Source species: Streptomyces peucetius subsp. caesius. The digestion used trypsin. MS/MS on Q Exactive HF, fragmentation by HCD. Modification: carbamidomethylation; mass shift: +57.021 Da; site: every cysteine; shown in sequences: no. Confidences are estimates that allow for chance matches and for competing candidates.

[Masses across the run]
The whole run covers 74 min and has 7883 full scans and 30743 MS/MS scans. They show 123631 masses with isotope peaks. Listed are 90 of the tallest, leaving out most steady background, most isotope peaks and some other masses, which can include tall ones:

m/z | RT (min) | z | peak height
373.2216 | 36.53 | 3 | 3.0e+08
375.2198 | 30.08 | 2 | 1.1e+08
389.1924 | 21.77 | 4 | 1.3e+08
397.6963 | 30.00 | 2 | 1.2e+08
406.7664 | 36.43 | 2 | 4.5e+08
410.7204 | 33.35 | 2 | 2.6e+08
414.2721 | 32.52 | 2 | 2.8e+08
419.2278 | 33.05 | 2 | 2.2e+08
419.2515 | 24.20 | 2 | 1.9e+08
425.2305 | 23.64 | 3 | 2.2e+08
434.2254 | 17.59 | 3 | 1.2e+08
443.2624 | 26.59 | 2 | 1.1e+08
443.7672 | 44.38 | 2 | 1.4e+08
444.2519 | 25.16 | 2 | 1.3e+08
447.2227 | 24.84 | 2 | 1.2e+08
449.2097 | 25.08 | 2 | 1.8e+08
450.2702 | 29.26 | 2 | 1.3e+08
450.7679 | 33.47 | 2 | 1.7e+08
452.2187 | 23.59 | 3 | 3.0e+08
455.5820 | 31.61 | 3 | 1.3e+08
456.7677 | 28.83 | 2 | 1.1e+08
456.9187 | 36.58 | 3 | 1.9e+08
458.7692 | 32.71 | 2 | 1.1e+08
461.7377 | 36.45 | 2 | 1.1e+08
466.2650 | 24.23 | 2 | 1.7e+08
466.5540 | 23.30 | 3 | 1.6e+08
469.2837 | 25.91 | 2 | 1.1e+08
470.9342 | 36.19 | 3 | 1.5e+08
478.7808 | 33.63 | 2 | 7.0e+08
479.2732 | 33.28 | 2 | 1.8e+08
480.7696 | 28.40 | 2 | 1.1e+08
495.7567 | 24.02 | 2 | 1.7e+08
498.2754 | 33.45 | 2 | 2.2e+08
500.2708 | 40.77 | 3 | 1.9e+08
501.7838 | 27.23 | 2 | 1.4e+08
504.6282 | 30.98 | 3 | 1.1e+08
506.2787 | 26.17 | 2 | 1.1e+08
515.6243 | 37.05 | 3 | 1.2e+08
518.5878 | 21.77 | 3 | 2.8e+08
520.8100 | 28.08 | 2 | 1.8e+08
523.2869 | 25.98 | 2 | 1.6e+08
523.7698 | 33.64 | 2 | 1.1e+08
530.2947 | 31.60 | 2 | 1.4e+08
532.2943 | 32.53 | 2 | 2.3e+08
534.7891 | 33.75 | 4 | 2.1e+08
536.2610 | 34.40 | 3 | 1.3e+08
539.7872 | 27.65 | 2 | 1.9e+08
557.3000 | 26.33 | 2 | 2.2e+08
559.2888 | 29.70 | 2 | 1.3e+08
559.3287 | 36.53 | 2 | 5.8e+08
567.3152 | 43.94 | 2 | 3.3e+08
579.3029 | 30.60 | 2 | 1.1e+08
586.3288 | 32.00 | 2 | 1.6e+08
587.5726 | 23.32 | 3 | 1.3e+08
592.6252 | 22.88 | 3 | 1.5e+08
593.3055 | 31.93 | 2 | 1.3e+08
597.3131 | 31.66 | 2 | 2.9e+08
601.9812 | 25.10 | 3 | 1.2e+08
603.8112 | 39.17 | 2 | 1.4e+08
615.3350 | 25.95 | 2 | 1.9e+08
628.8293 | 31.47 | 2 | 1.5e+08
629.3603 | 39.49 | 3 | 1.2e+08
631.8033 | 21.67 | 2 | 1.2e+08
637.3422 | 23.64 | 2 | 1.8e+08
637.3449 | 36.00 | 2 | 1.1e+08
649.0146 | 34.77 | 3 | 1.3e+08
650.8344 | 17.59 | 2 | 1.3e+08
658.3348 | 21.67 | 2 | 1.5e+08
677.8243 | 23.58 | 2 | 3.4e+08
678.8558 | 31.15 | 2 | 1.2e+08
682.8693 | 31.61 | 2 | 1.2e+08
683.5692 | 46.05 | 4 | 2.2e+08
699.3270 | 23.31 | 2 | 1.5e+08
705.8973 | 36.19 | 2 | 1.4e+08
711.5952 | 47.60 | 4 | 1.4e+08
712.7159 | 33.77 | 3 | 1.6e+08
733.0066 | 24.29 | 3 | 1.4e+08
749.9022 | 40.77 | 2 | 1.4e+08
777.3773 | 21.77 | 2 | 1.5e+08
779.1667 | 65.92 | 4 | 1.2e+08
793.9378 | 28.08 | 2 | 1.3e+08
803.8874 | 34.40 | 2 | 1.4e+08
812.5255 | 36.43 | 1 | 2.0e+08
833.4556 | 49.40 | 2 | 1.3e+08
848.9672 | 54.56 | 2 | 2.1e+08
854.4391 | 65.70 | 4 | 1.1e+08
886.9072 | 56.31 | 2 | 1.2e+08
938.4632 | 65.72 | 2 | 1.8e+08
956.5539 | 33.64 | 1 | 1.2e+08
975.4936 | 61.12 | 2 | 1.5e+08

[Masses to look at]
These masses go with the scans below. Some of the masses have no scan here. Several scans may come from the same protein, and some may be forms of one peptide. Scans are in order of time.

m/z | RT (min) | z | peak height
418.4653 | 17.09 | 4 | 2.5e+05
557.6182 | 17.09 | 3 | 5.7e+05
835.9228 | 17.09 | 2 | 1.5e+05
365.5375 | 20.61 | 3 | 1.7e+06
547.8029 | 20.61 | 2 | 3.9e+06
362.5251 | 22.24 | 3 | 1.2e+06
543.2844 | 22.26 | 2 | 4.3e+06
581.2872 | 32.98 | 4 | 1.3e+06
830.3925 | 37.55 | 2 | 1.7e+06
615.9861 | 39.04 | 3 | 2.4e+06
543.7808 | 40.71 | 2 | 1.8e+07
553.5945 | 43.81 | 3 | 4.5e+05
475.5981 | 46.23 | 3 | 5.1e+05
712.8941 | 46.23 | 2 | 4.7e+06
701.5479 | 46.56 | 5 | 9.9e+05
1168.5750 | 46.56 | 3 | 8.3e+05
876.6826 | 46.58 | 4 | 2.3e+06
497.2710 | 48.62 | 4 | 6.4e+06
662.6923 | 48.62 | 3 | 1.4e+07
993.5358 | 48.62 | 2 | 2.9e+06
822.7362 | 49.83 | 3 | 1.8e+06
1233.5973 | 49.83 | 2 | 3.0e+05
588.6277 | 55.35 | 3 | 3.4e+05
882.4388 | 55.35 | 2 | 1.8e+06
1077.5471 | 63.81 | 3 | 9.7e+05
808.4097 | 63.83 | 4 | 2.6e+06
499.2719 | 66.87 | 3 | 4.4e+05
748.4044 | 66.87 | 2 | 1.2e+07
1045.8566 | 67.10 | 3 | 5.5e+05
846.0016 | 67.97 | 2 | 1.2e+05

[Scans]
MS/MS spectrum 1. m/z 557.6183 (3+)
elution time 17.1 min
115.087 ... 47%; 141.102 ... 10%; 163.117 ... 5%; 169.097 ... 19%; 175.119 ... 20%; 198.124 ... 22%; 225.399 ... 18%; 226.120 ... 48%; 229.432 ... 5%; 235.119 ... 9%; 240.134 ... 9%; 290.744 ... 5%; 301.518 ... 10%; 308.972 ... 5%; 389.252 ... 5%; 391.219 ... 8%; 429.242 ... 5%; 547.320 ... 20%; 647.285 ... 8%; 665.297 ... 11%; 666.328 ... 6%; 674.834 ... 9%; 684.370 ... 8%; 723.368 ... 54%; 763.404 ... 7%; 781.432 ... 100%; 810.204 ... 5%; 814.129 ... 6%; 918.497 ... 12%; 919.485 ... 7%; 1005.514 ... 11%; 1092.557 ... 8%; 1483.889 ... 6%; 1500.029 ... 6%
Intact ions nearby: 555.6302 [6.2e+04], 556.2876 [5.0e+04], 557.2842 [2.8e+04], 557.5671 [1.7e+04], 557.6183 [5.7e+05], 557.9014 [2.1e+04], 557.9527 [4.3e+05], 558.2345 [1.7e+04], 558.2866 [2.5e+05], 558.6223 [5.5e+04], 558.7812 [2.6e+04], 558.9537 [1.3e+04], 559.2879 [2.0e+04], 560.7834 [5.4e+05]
Suggested sequence: PQPAANSSHPHSATLR, very high
Peak annotations:
y7: 781.432
y14^2+: 723.368
b2: 226.120
a2: 198.124
y1: 175.119
y5: 547.320
internal PA: 169.097
y8: 918.497
y9: 1005.514
internal PA-CO: 141.102
y13^2+: 674.834
internal HP: 235.119
internal PAA: 240.134
y10: 1092.557
y7^2+: 391.219
y6: 684.370
b7: 666.328
y3: 389.252

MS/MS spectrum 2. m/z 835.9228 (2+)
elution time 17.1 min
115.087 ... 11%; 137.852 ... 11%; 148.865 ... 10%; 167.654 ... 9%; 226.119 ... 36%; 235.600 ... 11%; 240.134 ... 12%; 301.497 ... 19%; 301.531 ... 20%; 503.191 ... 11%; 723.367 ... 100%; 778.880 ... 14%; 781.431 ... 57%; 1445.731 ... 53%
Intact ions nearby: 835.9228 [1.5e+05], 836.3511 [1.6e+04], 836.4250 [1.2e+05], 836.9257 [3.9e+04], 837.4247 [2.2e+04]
Same neutral mass as scan 1, at another charge and at about the same time. The peaks in common include scan 1's b2, y7 and y14^2+.
Suggested sequence: PQPAANSSHPHSATLR, low
Peak annotations:
y14^2+: 723.367
y7: 781.431
y14: 1445.731
b2: 226.119
y15-NH3^2+: 778.880
internal PAA: 240.134

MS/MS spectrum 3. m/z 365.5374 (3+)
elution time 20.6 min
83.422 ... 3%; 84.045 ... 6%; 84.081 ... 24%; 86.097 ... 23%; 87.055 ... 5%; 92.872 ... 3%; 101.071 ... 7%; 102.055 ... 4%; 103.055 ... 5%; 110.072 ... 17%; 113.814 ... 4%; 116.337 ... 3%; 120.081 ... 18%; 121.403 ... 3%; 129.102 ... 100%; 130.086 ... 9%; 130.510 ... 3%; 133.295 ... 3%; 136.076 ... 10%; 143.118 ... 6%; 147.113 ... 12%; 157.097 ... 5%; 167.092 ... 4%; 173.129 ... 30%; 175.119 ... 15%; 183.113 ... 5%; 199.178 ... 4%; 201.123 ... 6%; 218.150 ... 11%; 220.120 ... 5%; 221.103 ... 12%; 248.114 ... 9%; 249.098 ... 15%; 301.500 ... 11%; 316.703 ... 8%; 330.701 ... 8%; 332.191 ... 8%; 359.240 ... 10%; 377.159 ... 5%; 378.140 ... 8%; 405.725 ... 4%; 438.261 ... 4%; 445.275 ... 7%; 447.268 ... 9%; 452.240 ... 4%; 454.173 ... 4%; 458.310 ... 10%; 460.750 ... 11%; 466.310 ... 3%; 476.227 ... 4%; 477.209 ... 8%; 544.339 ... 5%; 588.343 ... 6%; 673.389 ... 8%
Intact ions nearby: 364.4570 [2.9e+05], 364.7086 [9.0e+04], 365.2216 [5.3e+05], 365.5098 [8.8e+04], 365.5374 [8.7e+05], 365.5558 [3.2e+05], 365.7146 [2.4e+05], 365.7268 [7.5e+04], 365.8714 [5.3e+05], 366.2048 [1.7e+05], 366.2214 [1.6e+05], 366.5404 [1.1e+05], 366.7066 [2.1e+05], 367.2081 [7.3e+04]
Suggested sequence: GVQHEVLNAK, very high
Peak annotations:
a2: 129.102
imm(K-NH3): 84.081
imm(L/I): 86.097
imm(H): 110.072
y1: 147.113
y8-H2O^2+: 460.750
y2: 218.150
y1-NH3: 130.086
y3: 332.191
y6: 673.389
imm(Q): 101.071
y4: 445.275
imm(E-H2O): 84.045
y2-NH3: 201.123
imm(N): 87.055
b2: 157.097
y5: 544.339
imm(E): 102.055
y7^2+: 405.725

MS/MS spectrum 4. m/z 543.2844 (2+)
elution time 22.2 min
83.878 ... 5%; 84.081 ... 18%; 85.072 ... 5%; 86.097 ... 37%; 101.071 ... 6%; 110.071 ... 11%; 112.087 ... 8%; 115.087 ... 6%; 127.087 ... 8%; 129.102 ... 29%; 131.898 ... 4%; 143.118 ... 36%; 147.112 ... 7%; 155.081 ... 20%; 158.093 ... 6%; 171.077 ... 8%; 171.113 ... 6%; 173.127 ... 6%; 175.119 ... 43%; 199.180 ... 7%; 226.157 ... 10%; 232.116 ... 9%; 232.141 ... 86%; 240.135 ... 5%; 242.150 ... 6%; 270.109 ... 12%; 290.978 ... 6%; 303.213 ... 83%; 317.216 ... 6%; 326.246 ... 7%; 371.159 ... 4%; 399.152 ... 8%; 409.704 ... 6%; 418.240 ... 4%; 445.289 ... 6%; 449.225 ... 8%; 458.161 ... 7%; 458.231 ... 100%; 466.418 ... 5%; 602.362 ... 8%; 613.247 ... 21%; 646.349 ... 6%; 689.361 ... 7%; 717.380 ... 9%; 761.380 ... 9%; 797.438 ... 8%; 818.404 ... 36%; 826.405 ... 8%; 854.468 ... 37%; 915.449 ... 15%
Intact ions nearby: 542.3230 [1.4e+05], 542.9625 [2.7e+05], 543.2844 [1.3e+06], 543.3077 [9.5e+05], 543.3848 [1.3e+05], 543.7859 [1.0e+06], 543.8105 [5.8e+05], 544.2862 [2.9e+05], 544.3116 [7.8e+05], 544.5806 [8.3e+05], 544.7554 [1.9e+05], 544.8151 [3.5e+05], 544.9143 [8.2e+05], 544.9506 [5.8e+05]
Suggested sequence: GLPGDEVDKR, very high
Protein: ABC transporter ATP-binding protein (OGH68_15785, A0ABY6IA03)
Peak annotations:
y8^2+: 458.231
y2: 303.213
y1: 175.119
imm(L/I): 86.097
a2: 143.118
y7: 818.404
internal PGDEVD: 613.247
internal PG: 155.081
imm(K-NH3): 84.081
y8: 915.449
internal PGD: 270.109
y6: 761.380
imm(R-NH3): 112.087
y8-H2O^2+: 449.225
internal PGDE: 399.152
internal PG-CO: 127.087
b2: 171.113
y7^2+: 409.704
y1-NH3: 158.093
y5: 646.349
y3: 418.240

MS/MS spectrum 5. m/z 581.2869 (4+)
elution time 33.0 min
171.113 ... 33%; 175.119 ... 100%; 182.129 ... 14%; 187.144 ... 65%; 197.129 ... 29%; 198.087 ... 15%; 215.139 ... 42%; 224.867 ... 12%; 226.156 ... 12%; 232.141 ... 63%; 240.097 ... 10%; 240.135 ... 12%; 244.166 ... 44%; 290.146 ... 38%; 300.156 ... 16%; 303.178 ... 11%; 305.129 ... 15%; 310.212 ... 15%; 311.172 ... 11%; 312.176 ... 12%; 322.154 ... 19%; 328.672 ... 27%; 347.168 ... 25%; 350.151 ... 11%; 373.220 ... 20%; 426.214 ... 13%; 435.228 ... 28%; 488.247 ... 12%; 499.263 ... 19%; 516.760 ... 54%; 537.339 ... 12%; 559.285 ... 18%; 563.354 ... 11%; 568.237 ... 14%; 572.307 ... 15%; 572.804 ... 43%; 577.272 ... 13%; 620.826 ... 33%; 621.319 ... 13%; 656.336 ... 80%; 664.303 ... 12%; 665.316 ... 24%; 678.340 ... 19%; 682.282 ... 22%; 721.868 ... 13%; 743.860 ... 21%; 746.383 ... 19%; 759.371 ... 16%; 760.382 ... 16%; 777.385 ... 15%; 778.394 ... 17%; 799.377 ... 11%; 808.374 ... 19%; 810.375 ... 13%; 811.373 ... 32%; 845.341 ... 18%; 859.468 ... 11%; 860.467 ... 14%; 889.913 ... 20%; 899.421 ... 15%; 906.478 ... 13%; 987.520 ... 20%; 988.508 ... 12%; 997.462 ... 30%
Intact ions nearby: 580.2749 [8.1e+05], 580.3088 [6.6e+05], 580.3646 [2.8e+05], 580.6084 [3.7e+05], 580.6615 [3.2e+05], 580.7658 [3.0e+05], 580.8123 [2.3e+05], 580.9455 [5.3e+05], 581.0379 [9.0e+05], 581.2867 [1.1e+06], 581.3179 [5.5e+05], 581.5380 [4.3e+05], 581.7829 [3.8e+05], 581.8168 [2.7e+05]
Suggested sequence: ITIGSAYEMDKDEHTEIRGR as its M+1 isotope, very high
Peak annotations:
y1: 175.119
a2: 187.144
y2: 232.141
b2: 215.139
y10^2+: 620.826
y17^2+: 997.462
b2-H2O: 197.129
y17^3+: 665.316
y12^2+: 743.860
y14^2+: 889.913
y8^2+: 499.263
y11^2+: 678.340
y13^2+: 808.374
b3-H2O: 310.212
y13-H2O^2+: 799.377

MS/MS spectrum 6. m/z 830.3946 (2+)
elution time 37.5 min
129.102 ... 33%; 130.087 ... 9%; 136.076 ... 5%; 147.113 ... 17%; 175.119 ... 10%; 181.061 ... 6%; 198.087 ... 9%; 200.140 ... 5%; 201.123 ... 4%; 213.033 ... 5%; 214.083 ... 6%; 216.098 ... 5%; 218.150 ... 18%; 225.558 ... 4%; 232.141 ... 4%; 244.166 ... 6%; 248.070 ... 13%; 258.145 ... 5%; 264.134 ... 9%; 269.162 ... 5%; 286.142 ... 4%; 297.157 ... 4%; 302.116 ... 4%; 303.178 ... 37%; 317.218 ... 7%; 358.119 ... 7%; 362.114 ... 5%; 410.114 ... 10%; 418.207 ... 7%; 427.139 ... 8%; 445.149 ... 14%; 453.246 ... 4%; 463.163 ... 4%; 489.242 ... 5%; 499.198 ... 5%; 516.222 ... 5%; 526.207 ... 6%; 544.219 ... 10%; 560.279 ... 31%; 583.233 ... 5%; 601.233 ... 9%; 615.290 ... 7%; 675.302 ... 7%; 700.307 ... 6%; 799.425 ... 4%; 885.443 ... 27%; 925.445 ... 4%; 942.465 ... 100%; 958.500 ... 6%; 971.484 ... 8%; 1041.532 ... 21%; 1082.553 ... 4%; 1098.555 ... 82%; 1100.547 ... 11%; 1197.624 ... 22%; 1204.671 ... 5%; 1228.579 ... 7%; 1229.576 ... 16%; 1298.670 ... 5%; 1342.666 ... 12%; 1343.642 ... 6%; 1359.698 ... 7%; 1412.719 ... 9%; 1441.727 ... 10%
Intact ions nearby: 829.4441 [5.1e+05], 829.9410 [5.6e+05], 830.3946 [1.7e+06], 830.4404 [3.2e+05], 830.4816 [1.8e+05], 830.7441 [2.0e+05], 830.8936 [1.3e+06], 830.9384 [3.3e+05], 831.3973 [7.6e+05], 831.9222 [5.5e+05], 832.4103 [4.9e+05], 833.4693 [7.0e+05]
Suggested sequence: SCGGTVGVGPLDAADAGR, very high
Protein: VOC family protein (OGH68_27940, A0ABY6IG75)
Peak annotations:
y10: 942.465
y12: 1098.555
y3: 303.178
y6: 560.279
y9: 885.443
y13: 1197.624
y11: 1041.532
b5-H2O: 445.149
b2: 248.070
b6-H2O: 544.219
y1: 175.119
internal GGT-H2O: 198.087
y16: 1412.719
y4: 418.207
y7: 675.302
b8-H2O: 700.307
y14: 1298.670
internal GGT: 216.098
b4: 362.114
y5: 489.242
internal GTV: 258.145
internal TV: 201.123
b5: 463.163
y10-NH3: 925.445
y2: 232.141

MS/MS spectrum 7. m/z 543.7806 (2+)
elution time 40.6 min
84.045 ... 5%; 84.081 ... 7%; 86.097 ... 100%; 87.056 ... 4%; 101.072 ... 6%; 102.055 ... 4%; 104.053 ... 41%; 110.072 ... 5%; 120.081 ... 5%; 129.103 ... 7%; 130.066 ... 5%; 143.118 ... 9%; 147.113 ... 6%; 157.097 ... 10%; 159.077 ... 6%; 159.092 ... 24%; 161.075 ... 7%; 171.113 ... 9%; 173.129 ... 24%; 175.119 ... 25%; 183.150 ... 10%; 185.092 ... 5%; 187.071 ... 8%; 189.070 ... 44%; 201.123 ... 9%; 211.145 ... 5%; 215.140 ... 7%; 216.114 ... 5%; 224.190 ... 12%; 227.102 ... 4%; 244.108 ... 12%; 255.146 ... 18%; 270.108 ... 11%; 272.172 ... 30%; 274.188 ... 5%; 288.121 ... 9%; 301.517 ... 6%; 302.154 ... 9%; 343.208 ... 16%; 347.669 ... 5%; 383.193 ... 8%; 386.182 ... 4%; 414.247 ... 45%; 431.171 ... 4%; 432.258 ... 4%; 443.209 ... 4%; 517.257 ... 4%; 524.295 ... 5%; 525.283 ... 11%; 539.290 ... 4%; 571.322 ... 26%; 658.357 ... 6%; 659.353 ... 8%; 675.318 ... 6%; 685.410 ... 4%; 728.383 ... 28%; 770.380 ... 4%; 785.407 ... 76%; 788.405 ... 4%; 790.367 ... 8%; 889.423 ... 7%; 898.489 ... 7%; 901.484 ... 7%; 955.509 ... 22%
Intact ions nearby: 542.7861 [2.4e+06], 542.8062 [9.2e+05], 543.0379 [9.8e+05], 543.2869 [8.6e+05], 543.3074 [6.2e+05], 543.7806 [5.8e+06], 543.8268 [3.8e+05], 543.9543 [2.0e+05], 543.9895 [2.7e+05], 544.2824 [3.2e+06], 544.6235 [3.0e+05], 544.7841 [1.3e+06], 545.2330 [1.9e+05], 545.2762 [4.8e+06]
Suggested sequence: MGLGWQAAPR, very high
Protein: TerD family protein (OGH68_08500, A0ABY6I3G1)
Peak annotations:
imm(L/I): 86.097
y7: 785.407
y4: 414.247
b2: 189.070
imm(M): 104.053
y2: 272.172
y6: 728.383
y1: 175.119
imm(W): 159.092
y9: 955.509
y2-NH3: 255.146
y3: 343.208
internal GW: 244.108
y5-NH3: 525.283
internal GL: 171.113
internal GL-CO: 143.118
b3: 302.154
y8: 898.489
a2: 161.075
imm(Q): 101.072
imm(Q-NH3): 84.045
internal GW-CO: 216.114
internal WQA: 386.182

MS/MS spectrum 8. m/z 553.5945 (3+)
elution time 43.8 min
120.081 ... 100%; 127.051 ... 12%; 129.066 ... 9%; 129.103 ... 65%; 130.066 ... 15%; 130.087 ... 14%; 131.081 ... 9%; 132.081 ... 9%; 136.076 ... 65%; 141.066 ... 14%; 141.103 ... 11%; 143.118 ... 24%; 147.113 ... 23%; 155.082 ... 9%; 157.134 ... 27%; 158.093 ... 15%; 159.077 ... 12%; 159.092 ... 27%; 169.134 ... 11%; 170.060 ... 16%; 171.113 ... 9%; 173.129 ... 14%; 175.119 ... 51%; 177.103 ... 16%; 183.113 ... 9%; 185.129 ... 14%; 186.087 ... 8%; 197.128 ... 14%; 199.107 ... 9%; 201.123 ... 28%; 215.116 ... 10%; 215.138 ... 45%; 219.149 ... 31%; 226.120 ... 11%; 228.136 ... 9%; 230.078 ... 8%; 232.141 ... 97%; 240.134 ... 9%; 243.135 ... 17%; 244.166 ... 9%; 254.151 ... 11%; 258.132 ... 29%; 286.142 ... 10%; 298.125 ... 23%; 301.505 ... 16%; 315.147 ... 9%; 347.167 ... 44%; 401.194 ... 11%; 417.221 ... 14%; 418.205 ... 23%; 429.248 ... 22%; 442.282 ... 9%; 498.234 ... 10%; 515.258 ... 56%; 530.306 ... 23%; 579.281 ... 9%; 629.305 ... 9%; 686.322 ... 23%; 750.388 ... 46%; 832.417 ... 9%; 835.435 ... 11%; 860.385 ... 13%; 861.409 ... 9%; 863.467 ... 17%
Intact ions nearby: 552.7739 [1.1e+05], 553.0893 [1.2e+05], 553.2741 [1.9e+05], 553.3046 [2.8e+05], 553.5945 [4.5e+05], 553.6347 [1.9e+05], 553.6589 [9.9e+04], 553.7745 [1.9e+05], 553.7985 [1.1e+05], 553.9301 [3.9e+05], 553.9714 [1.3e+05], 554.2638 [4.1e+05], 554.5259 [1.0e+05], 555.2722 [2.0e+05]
Suggested sequence: AGGGWQMTALGNPAN(+0.98)GR, very high
Protein: TerD family protein (OGH68_08500, A0ABY6I3G1)
Peak annotations:
y2: 232.141
y5: 515.258
y1: 175.119
y3: 347.167
y5^2+: 258.132
imm(W): 159.092
y4: 418.205
y7: 686.322
a3: 158.093
y2-NH3: 215.116
y5-NH3: 498.234
y6: 629.305
b2: 129.066
b3: 186.087

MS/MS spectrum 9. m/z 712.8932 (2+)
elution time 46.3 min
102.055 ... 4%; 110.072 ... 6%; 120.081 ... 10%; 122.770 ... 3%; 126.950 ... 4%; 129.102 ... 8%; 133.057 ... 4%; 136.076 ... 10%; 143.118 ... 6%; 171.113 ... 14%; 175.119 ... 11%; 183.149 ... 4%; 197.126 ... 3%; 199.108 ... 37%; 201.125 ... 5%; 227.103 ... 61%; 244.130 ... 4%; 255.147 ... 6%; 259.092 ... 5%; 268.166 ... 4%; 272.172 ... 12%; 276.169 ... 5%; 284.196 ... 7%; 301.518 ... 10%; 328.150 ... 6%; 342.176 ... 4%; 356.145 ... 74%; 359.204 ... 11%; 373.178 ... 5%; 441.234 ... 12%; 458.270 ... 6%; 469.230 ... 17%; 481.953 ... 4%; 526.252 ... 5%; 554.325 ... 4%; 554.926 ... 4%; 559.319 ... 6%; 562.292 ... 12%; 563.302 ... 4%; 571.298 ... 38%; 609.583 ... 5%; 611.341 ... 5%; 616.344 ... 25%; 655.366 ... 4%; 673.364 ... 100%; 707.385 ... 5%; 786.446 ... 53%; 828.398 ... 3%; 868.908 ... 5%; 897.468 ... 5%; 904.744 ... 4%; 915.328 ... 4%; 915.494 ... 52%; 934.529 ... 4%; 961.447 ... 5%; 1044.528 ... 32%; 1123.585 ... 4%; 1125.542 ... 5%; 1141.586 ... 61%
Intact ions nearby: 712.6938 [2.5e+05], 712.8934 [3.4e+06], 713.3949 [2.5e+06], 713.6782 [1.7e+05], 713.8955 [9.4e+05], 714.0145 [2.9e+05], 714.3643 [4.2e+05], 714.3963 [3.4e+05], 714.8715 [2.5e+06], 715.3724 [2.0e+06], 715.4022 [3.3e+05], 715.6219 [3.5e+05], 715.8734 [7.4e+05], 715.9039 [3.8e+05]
Suggested sequence: LGLPEEIGGTVSPR, very high
Peak annotations:
y7: 673.364
internal PEE: 356.145
y11: 1141.586
internal PE: 227.103
y8: 786.446
y9: 915.494
y11^2+: 571.298
internal PE-CO: 199.108
y10: 1044.528
y6: 616.344
internal LPEE: 469.230
b2: 171.113
y2: 272.172
y11-H2O^2+: 562.292
y1: 175.119
y3: 359.204
b3: 284.196
y5: 559.319
y2-NH3: 255.147
y4: 458.270
a2: 143.118
internal TV: 201.125
internal EE: 259.092
internal PEEIG: 526.252
y3-NH3: 342.176
imm(E): 102.055
y11-H2O: 1123.585
internal GLP: 268.166

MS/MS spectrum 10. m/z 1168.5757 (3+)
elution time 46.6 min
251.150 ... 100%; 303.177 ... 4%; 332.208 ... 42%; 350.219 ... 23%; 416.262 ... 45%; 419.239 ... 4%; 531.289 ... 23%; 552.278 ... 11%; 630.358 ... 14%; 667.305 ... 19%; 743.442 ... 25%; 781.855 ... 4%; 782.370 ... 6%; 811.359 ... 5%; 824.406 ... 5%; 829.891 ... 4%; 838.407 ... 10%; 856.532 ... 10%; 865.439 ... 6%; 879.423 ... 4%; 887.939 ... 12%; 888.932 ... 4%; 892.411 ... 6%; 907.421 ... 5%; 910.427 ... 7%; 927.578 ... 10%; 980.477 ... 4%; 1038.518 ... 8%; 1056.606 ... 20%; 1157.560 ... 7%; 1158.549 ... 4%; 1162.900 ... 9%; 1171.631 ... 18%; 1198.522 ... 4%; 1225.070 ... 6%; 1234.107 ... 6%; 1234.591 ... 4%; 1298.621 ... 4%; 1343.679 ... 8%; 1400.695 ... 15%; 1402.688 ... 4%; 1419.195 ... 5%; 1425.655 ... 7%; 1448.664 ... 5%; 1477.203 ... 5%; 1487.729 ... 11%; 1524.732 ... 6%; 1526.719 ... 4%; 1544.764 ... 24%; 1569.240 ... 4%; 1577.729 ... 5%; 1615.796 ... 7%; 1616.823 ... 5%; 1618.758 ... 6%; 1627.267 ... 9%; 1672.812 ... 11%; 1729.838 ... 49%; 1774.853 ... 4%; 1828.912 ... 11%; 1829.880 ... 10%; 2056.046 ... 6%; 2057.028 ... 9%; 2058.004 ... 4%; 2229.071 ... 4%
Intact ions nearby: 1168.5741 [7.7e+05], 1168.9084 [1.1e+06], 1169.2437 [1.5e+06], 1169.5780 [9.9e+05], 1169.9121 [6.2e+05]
Suggested sequence: HLVSDDGSVKHTGDNLVGGAGSGGDDEAILVDLQR, very high
Protein: TerD family protein (OGH68_08500, A0ABY6I3G1)
Peak annotations:
b2: 251.150
y18: 1729.838
y3: 416.262
b3-H2O: 332.208
y6: 743.442
y15: 1544.764
y4: 531.289
b3: 350.219
y9: 1056.606
b6: 667.305
y10: 1171.631
y13: 1400.695
y5: 630.358
b17^2+: 887.939
y19: 1828.912
y14: 1487.729
y17: 1672.812
b5: 552.278
y7: 856.532
b16^2+: 838.407
y33^2+: 1627.267
p-NH3^3+: 1162.900
b10: 1038.518
y12: 1343.679
b11-H2O: 1157.560
y16: 1615.796
b9: 910.427
b9-H2O: 892.411
y21: 2056.046
y33-NH3^2+: 1618.758
y25-NH3^2+: 1225.070
b8: 811.359
y29^2+: 1419.195
b14: 1448.664
y2: 303.177
b17: 1774.853
b17-NH3^2+: 879.423
b15^2+: 781.855
b20^2+: 980.477
b11-NH3: 1158.549
b4-H2O: 419.239
y32-NH3^2+: 1569.240
b16-NH3^2+: 829.891

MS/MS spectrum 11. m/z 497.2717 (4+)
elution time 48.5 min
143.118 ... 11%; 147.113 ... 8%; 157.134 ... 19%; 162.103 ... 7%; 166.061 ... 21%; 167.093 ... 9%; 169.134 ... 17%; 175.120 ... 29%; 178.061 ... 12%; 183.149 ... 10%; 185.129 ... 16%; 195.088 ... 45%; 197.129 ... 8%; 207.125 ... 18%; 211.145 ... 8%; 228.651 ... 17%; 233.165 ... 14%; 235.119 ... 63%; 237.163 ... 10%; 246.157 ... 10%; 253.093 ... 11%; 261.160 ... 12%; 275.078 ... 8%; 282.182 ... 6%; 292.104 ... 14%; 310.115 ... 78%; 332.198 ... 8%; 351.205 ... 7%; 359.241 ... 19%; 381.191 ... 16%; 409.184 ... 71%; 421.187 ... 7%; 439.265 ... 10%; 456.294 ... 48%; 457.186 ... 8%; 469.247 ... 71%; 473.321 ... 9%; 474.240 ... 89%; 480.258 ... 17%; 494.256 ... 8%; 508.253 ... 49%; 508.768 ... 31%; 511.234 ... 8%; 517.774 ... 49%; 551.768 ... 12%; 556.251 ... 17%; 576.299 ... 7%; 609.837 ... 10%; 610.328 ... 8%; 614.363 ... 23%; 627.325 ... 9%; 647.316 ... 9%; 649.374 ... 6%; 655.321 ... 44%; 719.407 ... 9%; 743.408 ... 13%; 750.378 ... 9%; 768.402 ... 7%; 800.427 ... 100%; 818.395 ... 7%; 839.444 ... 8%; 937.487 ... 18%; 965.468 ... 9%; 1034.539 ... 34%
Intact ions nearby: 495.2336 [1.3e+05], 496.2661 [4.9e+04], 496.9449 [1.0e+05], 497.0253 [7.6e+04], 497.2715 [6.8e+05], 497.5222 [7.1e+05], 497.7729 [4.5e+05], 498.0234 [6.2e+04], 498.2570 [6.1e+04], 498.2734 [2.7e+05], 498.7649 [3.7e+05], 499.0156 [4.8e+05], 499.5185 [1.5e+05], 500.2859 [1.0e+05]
Suggested sequence: GHDVVFLALPHGESAPLAR, very high
Peak annotations:
y8: 800.427
b3: 310.115
y9^2+: 469.247
b4: 409.184
internal PH: 235.119
y10^2+: 517.774
b5: 508.253
y4: 456.294
b2: 195.088
b6: 655.321
y10: 1034.539
y10-H2O^2+: 508.768
y1: 175.120
y6: 614.363
y3: 359.241
internal LA-CO: 157.134
y9: 937.487
internal PH-CO: 207.125
y4^2+: 228.651
a5: 480.258
a4: 381.191
internal LA: 185.129
b3-H2O: 292.104
internal FL-CO: 233.165
y7: 743.408
internal FL: 261.160
internal HD: 253.093
y2: 246.157
internal LP-CO: 183.149
y12^2+: 609.837
y4-NH3: 439.265
a2: 167.093
a6: 627.325
b8: 839.444
internal FLA: 332.198
internal LP: 211.145
b7: 768.402
internal PHGE: 421.187
internal ALP: 282.182

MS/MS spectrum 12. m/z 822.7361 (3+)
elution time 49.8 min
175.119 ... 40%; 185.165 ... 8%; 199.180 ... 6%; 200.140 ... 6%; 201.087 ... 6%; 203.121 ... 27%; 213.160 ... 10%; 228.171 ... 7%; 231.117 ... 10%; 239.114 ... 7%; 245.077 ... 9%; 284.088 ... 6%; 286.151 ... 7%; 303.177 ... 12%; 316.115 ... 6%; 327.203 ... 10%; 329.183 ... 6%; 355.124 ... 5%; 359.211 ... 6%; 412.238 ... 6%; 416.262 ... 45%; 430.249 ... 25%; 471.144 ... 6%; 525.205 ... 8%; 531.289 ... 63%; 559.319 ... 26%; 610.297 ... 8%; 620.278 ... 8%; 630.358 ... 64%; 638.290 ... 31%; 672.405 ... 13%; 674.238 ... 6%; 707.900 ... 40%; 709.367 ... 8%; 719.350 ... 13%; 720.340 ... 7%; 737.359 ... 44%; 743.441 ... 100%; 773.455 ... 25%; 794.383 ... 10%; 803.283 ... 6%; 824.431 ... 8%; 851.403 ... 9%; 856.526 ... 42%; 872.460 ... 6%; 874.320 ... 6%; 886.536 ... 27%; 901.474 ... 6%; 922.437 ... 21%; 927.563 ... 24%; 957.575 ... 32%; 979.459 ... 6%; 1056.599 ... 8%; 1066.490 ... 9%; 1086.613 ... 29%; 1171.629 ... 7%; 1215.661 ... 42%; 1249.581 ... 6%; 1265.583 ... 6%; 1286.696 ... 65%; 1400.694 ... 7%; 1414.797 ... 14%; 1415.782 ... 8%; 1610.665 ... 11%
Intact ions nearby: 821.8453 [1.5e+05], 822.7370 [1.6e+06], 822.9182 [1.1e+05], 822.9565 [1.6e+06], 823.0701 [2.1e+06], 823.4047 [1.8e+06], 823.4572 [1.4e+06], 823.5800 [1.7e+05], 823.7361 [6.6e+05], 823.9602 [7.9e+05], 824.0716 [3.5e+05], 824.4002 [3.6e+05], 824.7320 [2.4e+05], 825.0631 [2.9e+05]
Against scan 10, the neutral mass is about 1037.52 Da lighter. Shared peaks include that scan's y3, y4, y5, y6, y7, y9, y10 and y13.
Suggested sequence: HTGDNLVGGAGSGGDDEAILVDLQR, very high
Protein: TerD family protein (OGH68_08500, A0ABY6I3G1)
Peak annotations:
y6: 743.441
y5: 630.358
y4: 531.289
y3: 416.262
b7: 737.359
y7: 856.526
y1: 175.119
b6: 638.290
y8: 927.563
b10: 922.437
b7-H2O: 719.350
y2: 303.177
b18: 1610.665
internal NLV: 327.203
internal LV: 213.160
b8: 794.383
b9: 851.403
internal DE: 245.077
b12: 1066.490
internal LV-CO: 185.165
b5: 525.205
y9: 1056.599
b6-H2O: 620.278
a7: 709.367
a6: 610.297
y2-NH3: 286.151
y10: 1171.629
b2: 239.114
y13: 1400.694
internal DEA: 316.115
internal EA: 201.087
b11: 979.459
Further peaks fit a co-eluting peptide: MVKAEEALTLGLVDR, 2+, precursor 822.96. Ions: b2 231.117, b3 359.211, b4 430.249, y5 559.319, y6 672.405, y7 773.455, b8 872.460, y8 886.536, y9 957.575, y10 1086.613, y11 1215.661, y12 1286.696, y13 1414.797

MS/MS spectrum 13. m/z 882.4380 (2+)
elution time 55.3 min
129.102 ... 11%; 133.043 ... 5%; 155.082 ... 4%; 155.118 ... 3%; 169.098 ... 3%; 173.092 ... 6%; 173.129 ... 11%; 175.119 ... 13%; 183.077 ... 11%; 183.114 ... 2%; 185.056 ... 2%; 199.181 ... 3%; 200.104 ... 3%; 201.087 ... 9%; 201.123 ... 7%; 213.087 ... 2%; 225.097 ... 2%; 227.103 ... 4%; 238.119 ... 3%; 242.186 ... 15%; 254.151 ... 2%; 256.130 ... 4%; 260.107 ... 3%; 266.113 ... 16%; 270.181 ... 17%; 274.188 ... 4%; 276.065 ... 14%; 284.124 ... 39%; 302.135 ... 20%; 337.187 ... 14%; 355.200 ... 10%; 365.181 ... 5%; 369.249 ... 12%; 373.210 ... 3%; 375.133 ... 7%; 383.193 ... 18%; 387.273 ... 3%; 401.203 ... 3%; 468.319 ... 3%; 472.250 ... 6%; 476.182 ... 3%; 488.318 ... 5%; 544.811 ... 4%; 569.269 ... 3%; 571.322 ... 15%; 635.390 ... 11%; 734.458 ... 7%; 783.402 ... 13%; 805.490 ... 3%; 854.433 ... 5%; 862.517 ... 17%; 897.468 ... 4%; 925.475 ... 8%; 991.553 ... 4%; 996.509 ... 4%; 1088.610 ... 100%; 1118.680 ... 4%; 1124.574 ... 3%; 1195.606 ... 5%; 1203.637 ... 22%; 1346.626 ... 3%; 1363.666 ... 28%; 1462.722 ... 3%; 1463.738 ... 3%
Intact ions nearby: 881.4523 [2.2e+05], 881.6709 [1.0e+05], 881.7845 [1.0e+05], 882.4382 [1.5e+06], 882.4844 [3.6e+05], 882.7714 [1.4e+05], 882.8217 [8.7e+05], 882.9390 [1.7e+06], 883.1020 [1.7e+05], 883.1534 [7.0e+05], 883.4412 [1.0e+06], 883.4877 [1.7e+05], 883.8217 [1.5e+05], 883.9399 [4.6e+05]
Suggested sequence: EATVCDPEGAVFTIVR, very high
Protein: VOC family protein (OGH68_27940, A0ABY6IG75)
Peak annotations:
y10: 1088.610
b3-H2O: 284.124
y12: 1363.666
y11: 1203.637
b3: 302.135
b4-H2O: 383.193
y8: 862.517
internal CD: 276.065
y1: 175.119
b2-H2O: 183.077
internal TV-CO: 173.129
y5: 635.390
b2: 201.087
internal TV: 201.123
internal VCD: 375.133
y6: 734.458
a2: 173.092
y4: 488.318
imm(C(cam)): 133.043
y9: 991.553
y2: 274.188
internal PE: 227.103
y10^2+: 544.811
internal VC: 260.107
y3: 387.273
y13 isotope: 1463.738
y13: 1462.722
y7: 805.490
a4: 373.210
b4: 401.203
y12-NH3: 1346.626
internal TVCD: 476.182
internal DP: 213.087
internal TV-H2O: 183.114

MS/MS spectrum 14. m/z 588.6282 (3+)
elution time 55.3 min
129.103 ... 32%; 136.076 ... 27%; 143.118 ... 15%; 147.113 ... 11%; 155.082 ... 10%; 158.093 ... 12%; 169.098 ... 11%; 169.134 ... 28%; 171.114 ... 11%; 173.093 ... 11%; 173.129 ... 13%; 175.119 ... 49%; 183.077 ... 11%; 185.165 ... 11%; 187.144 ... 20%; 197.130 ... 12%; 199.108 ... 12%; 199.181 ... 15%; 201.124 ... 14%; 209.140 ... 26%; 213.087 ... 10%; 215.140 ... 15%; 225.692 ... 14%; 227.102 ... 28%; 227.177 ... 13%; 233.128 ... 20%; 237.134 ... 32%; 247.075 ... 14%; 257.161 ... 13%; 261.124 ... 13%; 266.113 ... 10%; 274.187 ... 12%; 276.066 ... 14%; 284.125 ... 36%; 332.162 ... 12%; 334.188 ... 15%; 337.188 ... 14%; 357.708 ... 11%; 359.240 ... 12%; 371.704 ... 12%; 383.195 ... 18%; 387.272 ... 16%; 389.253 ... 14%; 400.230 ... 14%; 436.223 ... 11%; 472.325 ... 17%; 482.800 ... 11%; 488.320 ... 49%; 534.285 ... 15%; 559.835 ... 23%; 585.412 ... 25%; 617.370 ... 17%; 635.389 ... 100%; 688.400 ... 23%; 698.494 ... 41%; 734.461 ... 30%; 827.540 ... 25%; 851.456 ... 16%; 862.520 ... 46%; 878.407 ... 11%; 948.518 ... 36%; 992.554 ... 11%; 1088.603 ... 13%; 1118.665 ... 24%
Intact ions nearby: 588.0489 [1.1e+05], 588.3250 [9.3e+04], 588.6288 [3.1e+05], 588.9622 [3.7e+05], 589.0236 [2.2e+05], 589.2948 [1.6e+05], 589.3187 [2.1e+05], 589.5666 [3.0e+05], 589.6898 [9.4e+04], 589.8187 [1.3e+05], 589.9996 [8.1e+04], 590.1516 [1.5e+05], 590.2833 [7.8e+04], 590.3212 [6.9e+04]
The same neutral mass as scan 13, at another charge and at about the same time. Shared peaks include scan 13's y1, y2, y3, y4, y5, y6, y8 and y10.
Suggested sequence: EATVCDPEGAVFTIVR, very high
Protein: VOC family protein (OGH68_27940, A0ABY6IG75)
Peak annotations:
y5: 635.389
y4: 488.320
y1: 175.119
y8: 862.520
b3-H2O: 284.125
y6: 734.461
b4-H2O: 383.195
y5-H2O: 617.370
y3: 387.272
y10: 1088.603
y2-NH3: 257.161
y1-NH3: 158.093
y2: 274.187
b2-H2O: 183.077
a2: 173.093

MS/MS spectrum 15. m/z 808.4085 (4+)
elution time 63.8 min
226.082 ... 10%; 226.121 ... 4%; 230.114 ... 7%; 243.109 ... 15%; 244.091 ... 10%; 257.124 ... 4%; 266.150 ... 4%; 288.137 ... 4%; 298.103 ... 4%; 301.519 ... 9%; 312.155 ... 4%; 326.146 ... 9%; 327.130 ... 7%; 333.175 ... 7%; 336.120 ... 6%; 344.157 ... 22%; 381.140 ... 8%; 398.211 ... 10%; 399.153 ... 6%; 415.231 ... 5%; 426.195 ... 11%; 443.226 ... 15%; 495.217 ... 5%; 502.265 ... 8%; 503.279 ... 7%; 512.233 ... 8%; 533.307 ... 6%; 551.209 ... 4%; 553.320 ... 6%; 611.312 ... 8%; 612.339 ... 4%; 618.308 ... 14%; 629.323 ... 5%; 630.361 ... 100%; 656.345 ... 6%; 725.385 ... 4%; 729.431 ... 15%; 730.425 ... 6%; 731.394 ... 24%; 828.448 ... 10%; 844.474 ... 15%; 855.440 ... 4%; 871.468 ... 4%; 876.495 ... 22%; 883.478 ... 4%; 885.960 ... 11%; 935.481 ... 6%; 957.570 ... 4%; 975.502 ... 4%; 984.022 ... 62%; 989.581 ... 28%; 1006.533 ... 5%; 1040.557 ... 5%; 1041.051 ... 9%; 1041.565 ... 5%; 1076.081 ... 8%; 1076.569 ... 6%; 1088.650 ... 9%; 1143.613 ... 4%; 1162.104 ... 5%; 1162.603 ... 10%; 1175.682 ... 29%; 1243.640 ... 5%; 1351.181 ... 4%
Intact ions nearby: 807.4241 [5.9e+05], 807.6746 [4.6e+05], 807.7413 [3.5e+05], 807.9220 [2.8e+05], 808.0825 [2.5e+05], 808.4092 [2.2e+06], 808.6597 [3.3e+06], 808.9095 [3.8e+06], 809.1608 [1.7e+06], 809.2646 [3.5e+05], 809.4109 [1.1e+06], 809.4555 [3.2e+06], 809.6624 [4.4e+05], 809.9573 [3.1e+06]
Suggested sequence: NQTWSQYGDALPVDVFLREESIEHIQR, high
Peak annotations:
y16^2+: 984.022
b3: 344.157
b2: 243.109
y14^2+: 885.960
internal GDA: 244.091
y13^2+: 828.448
b2-NH3: 226.082
y20^2+ isotope: 1162.603
b3-H2O: 326.146
y17^2+ isotope: 1041.051
y18^2+: 1076.081
y5-NH3^2+: 333.175
b3-NH3: 327.130
y4: 553.320
y16^3+: 656.345
internal YGD: 336.120
y21^2+: 1243.640
y17^2+: 1040.557
y20^2+: 1162.104
internal PVD: 312.155
y23^2+: 1351.181
y16-NH3^2+: 975.502

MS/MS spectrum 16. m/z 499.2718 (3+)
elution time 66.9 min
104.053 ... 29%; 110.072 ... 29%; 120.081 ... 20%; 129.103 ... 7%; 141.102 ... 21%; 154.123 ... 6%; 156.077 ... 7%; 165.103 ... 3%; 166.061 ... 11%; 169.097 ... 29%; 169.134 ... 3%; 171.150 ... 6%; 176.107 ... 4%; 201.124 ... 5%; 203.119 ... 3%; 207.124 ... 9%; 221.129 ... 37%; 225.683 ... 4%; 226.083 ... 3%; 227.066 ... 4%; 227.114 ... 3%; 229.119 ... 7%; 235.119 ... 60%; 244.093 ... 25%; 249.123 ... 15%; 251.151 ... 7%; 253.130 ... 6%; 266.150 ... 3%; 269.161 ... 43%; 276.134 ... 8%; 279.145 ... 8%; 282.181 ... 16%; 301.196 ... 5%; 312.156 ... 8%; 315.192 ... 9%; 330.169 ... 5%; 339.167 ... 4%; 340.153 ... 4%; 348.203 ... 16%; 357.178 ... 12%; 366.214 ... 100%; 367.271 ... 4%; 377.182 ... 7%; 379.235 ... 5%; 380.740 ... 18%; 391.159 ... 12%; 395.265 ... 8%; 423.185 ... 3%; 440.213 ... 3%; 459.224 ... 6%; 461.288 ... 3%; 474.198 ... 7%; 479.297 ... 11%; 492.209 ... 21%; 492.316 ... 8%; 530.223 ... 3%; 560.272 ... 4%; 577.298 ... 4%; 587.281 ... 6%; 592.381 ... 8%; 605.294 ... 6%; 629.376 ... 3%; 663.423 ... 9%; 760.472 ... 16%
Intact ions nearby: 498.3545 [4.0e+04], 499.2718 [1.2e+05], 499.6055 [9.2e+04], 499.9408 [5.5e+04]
Suggested sequence: TFQDLMPAILPHL, very high
Protein: TerD family protein (OGH68_08500, A0ABY6I3G1)
Peak annotations:
y3: 366.214
internal PH: 235.119
y2: 269.161
a2: 221.129
imm(M): 104.053
imm(H): 110.072
internal PA: 169.097
internal QD: 244.093
b4: 492.209
internal PA-CO: 141.102
imm(F): 120.081
y7^2+: 380.740
internal PAI: 282.181
y7: 760.472
y3-H2O: 348.203
b2: 249.123
internal FQD: 391.159
internal QDL: 357.178
y4: 479.297
y6: 663.423
internal PH-CO: 207.124
y5: 592.381
internal PAILP: 492.316
internal FQ: 276.134
internal PAIL: 395.265
b3: 377.182
y2-H2O: 251.151
internal DL: 229.119
b4-H2O: 474.198
b5-H2O: 587.281
b5: 605.294
internal DL-CO: 201.124
a5: 577.298
internal PAILPH: 629.376
y4-H2O: 461.288

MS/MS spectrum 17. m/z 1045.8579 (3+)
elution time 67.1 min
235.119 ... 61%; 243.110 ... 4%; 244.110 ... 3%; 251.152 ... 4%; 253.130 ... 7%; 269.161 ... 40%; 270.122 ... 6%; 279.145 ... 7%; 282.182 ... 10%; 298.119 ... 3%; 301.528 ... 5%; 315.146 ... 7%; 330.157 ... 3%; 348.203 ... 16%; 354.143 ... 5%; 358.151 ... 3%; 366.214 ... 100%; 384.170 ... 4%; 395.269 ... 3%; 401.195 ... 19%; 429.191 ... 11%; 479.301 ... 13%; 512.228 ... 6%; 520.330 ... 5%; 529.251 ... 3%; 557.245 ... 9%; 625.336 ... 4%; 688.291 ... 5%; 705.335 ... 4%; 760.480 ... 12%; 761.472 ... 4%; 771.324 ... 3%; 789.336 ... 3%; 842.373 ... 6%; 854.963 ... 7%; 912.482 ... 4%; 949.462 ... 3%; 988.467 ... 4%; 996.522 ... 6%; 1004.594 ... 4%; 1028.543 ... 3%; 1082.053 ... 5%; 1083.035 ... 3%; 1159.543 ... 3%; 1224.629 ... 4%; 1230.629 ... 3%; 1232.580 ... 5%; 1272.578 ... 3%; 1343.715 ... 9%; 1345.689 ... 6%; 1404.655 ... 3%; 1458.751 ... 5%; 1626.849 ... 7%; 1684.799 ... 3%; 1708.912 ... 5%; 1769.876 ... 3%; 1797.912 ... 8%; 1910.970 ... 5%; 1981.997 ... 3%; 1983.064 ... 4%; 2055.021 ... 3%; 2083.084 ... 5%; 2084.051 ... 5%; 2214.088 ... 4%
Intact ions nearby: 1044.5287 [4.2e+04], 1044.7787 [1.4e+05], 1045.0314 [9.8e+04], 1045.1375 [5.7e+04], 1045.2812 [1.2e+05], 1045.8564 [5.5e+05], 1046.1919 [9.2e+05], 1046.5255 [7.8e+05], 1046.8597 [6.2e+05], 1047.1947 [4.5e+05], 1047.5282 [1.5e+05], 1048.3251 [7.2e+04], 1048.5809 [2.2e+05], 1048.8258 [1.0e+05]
Relative to scan 16, the neutral mass is about 1639.76 Da heavier. Shared peaks include that scan's y2, y3, y4 and y7.
Suggested sequence: AGGGWQMTALGNPAN(+0.98)GRTFQDLMPAILPHL, very high
Protein: TerD family protein (OGH68_08500, A0ABY6I3G1)
Peak annotations:
y3: 366.214
internal PH: 235.119
y2: 269.161
a5: 401.195
y3-H2O: 348.203
y4: 479.301
y7: 760.480
b5: 429.191
internal PAI: 282.182
b6: 557.245
internal WQ: 315.146
y15^2+: 854.963
b9-H2O: 842.373
y18^2+: 996.522
y25-NH3^2+: 1345.689
y20^2+: 1082.053
b7: 688.291
y15: 1708.912
y9: 1004.594
y23^2+: 1224.629
b4: 243.110
y2-H2O: 251.152
y16^2+: 912.482
b25^2+: 1272.578
b8-H2O: 771.324
a6: 529.251
internal GW: 244.110
b8: 789.336
internal GGGW: 358.151

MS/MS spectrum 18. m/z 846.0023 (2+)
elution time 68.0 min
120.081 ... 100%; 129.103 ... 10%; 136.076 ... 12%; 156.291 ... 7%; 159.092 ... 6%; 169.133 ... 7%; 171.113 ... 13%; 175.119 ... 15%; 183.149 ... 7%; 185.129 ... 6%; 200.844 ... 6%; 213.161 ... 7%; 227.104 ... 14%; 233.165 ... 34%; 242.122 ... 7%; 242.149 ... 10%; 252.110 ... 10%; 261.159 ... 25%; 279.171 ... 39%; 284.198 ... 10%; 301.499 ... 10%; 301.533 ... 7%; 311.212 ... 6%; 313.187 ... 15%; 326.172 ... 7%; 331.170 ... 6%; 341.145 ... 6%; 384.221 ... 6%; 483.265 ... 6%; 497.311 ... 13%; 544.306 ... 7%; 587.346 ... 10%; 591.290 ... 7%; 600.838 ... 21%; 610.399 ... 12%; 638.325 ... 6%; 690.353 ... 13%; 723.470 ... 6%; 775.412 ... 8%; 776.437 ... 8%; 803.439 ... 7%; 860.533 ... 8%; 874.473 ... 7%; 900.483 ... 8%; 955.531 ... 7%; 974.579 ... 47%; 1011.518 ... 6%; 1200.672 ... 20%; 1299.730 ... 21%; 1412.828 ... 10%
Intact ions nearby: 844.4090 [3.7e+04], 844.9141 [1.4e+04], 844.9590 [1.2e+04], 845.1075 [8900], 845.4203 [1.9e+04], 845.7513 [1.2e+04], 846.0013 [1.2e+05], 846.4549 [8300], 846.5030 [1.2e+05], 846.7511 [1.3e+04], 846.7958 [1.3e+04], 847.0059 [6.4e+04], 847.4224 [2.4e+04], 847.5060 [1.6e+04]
Suggested sequence: IGLAAALLHNPEVLFL, very high
Protein: ABC transporter ATP-binding protein (OGH68_15785, A0ABY6IA03)
Peak annotations:
imm(F): 120.081
b10: 974.579
y2: 279.171
y2-H2O: 261.159
b13: 1299.730
b12^2+: 600.838
b12: 1200.672
internal GLAA: 313.187
internal PE: 227.104
b6: 497.311
b2: 171.113
b7: 610.399
b14: 1412.828
internal GLA: 242.149
b3: 284.198
internal HN: 252.110
b9: 860.533
internal PEV: 326.172
internal VL: 213.161
b8: 723.470
internal NPE: 341.145
internal LA: 185.129

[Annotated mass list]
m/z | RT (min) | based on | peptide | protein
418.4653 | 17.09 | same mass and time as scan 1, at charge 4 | PQPAANSSHPHSATLR | -
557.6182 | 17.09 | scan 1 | PQPAANSSHPHSATLR | -
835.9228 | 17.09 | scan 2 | PQPAANSSHPHSATLR (uncertain) | -
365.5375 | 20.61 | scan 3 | GVQHEVLNAK | -
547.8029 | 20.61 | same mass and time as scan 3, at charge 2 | GVQHEVLNAK | -
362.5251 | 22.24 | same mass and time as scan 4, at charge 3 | GLPGDEVDKR | ABC transporter ATP-binding protein (A0ABY6IA03)
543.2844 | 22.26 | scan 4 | GLPGDEVDKR | ABC transporter ATP-binding protein (A0ABY6IA03)
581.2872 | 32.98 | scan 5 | ITIGSAYEMDKDEHTEIRGR as its M+1 isotope | -
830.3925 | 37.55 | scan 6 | SCGGTVGVGPLDAADAGR | VOC family protein (A0ABY6IG75)
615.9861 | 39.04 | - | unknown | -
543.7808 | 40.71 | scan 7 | MGLGWQAAPR | TerD family protein (A0ABY6I3G1)
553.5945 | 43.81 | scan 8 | AGGGWQMTALGNPAN(+0.98)GR | TerD family protein (A0ABY6I3G1)
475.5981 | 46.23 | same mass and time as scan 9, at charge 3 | LGLPEEIGGTVSPR | -
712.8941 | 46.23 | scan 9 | LGLPEEIGGTVSPR | -
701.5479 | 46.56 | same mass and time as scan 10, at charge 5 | HLVSDDGSVKHTGDNLVGGAGSGGDDEAILVDLQR | TerD family protein (A0ABY6I3G1)
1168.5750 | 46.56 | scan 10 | HLVSDDGSVKHTGDNLVGGAGSGGDDEAILVDLQR | TerD family protein (A0ABY6I3G1)
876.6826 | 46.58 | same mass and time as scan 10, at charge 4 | HLVSDDGSVKHTGDNLVGGAGSGGDDEAILVDLQR | TerD family protein (A0ABY6I3G1)
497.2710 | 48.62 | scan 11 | GHDVVFLALPHGESAPLAR | -
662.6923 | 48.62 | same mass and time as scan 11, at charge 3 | GHDVVFLALPHGESAPLAR | -
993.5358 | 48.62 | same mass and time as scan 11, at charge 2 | GHDVVFLALPHGESAPLAR | -
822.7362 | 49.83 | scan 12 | HTGDNLVGGAGSGGDDEAILVDLQR | TerD family protein (A0ABY6I3G1)
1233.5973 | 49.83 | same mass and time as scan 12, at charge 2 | HTGDNLVGGAGSGGDDEAILVDLQR | TerD family protein (A0ABY6I3G1)
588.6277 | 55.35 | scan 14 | EATVCDPEGAVFTIVR | VOC family protein (A0ABY6IG75)
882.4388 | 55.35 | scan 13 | EATVCDPEGAVFTIVR | VOC family protein (A0ABY6IG75)
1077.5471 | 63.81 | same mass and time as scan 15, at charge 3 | NQTWSQYGDALPVDVFLREESIEHIQR | -
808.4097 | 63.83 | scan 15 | NQTWSQYGDALPVDVFLREESIEHIQR | -
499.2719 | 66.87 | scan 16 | TFQDLMPAILPHL | TerD family protein (A0ABY6I3G1)
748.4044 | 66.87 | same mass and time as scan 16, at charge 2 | TFQDLMPAILPHL | TerD family protein (A0ABY6I3G1)
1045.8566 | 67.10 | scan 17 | AGGGWQMTALGNPAN(+0.98)GRTFQDLMPAILPHL | TerD family protein (A0ABY6I3G1)
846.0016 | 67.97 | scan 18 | IGLAAALLHNPEVLFL | ABC transporter ATP-binding protein (A0ABY6IA03)

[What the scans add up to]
- Scans 4 and 18: 2 peptides of ABC transporter ATP-binding protein (OGH68_15785, A0ABY6IA03). These scans cover residues 120-129 and 158-173 of its 270 residues.
- Scans 6, 13 and 14: 2 peptides of VOC family protein (OGH68_27940, A0ABY6IG75). These scans cover residues 91-108 and 238-253 of its 257 residues.
- Scans 7, 8, 10, 12, 16 and 17: 6 peptides of TerD family protein (OGH68_08500, A0ABY6I3G1). These scans cover residues 26-35, 68-102 and 163-192 of its 192 residues.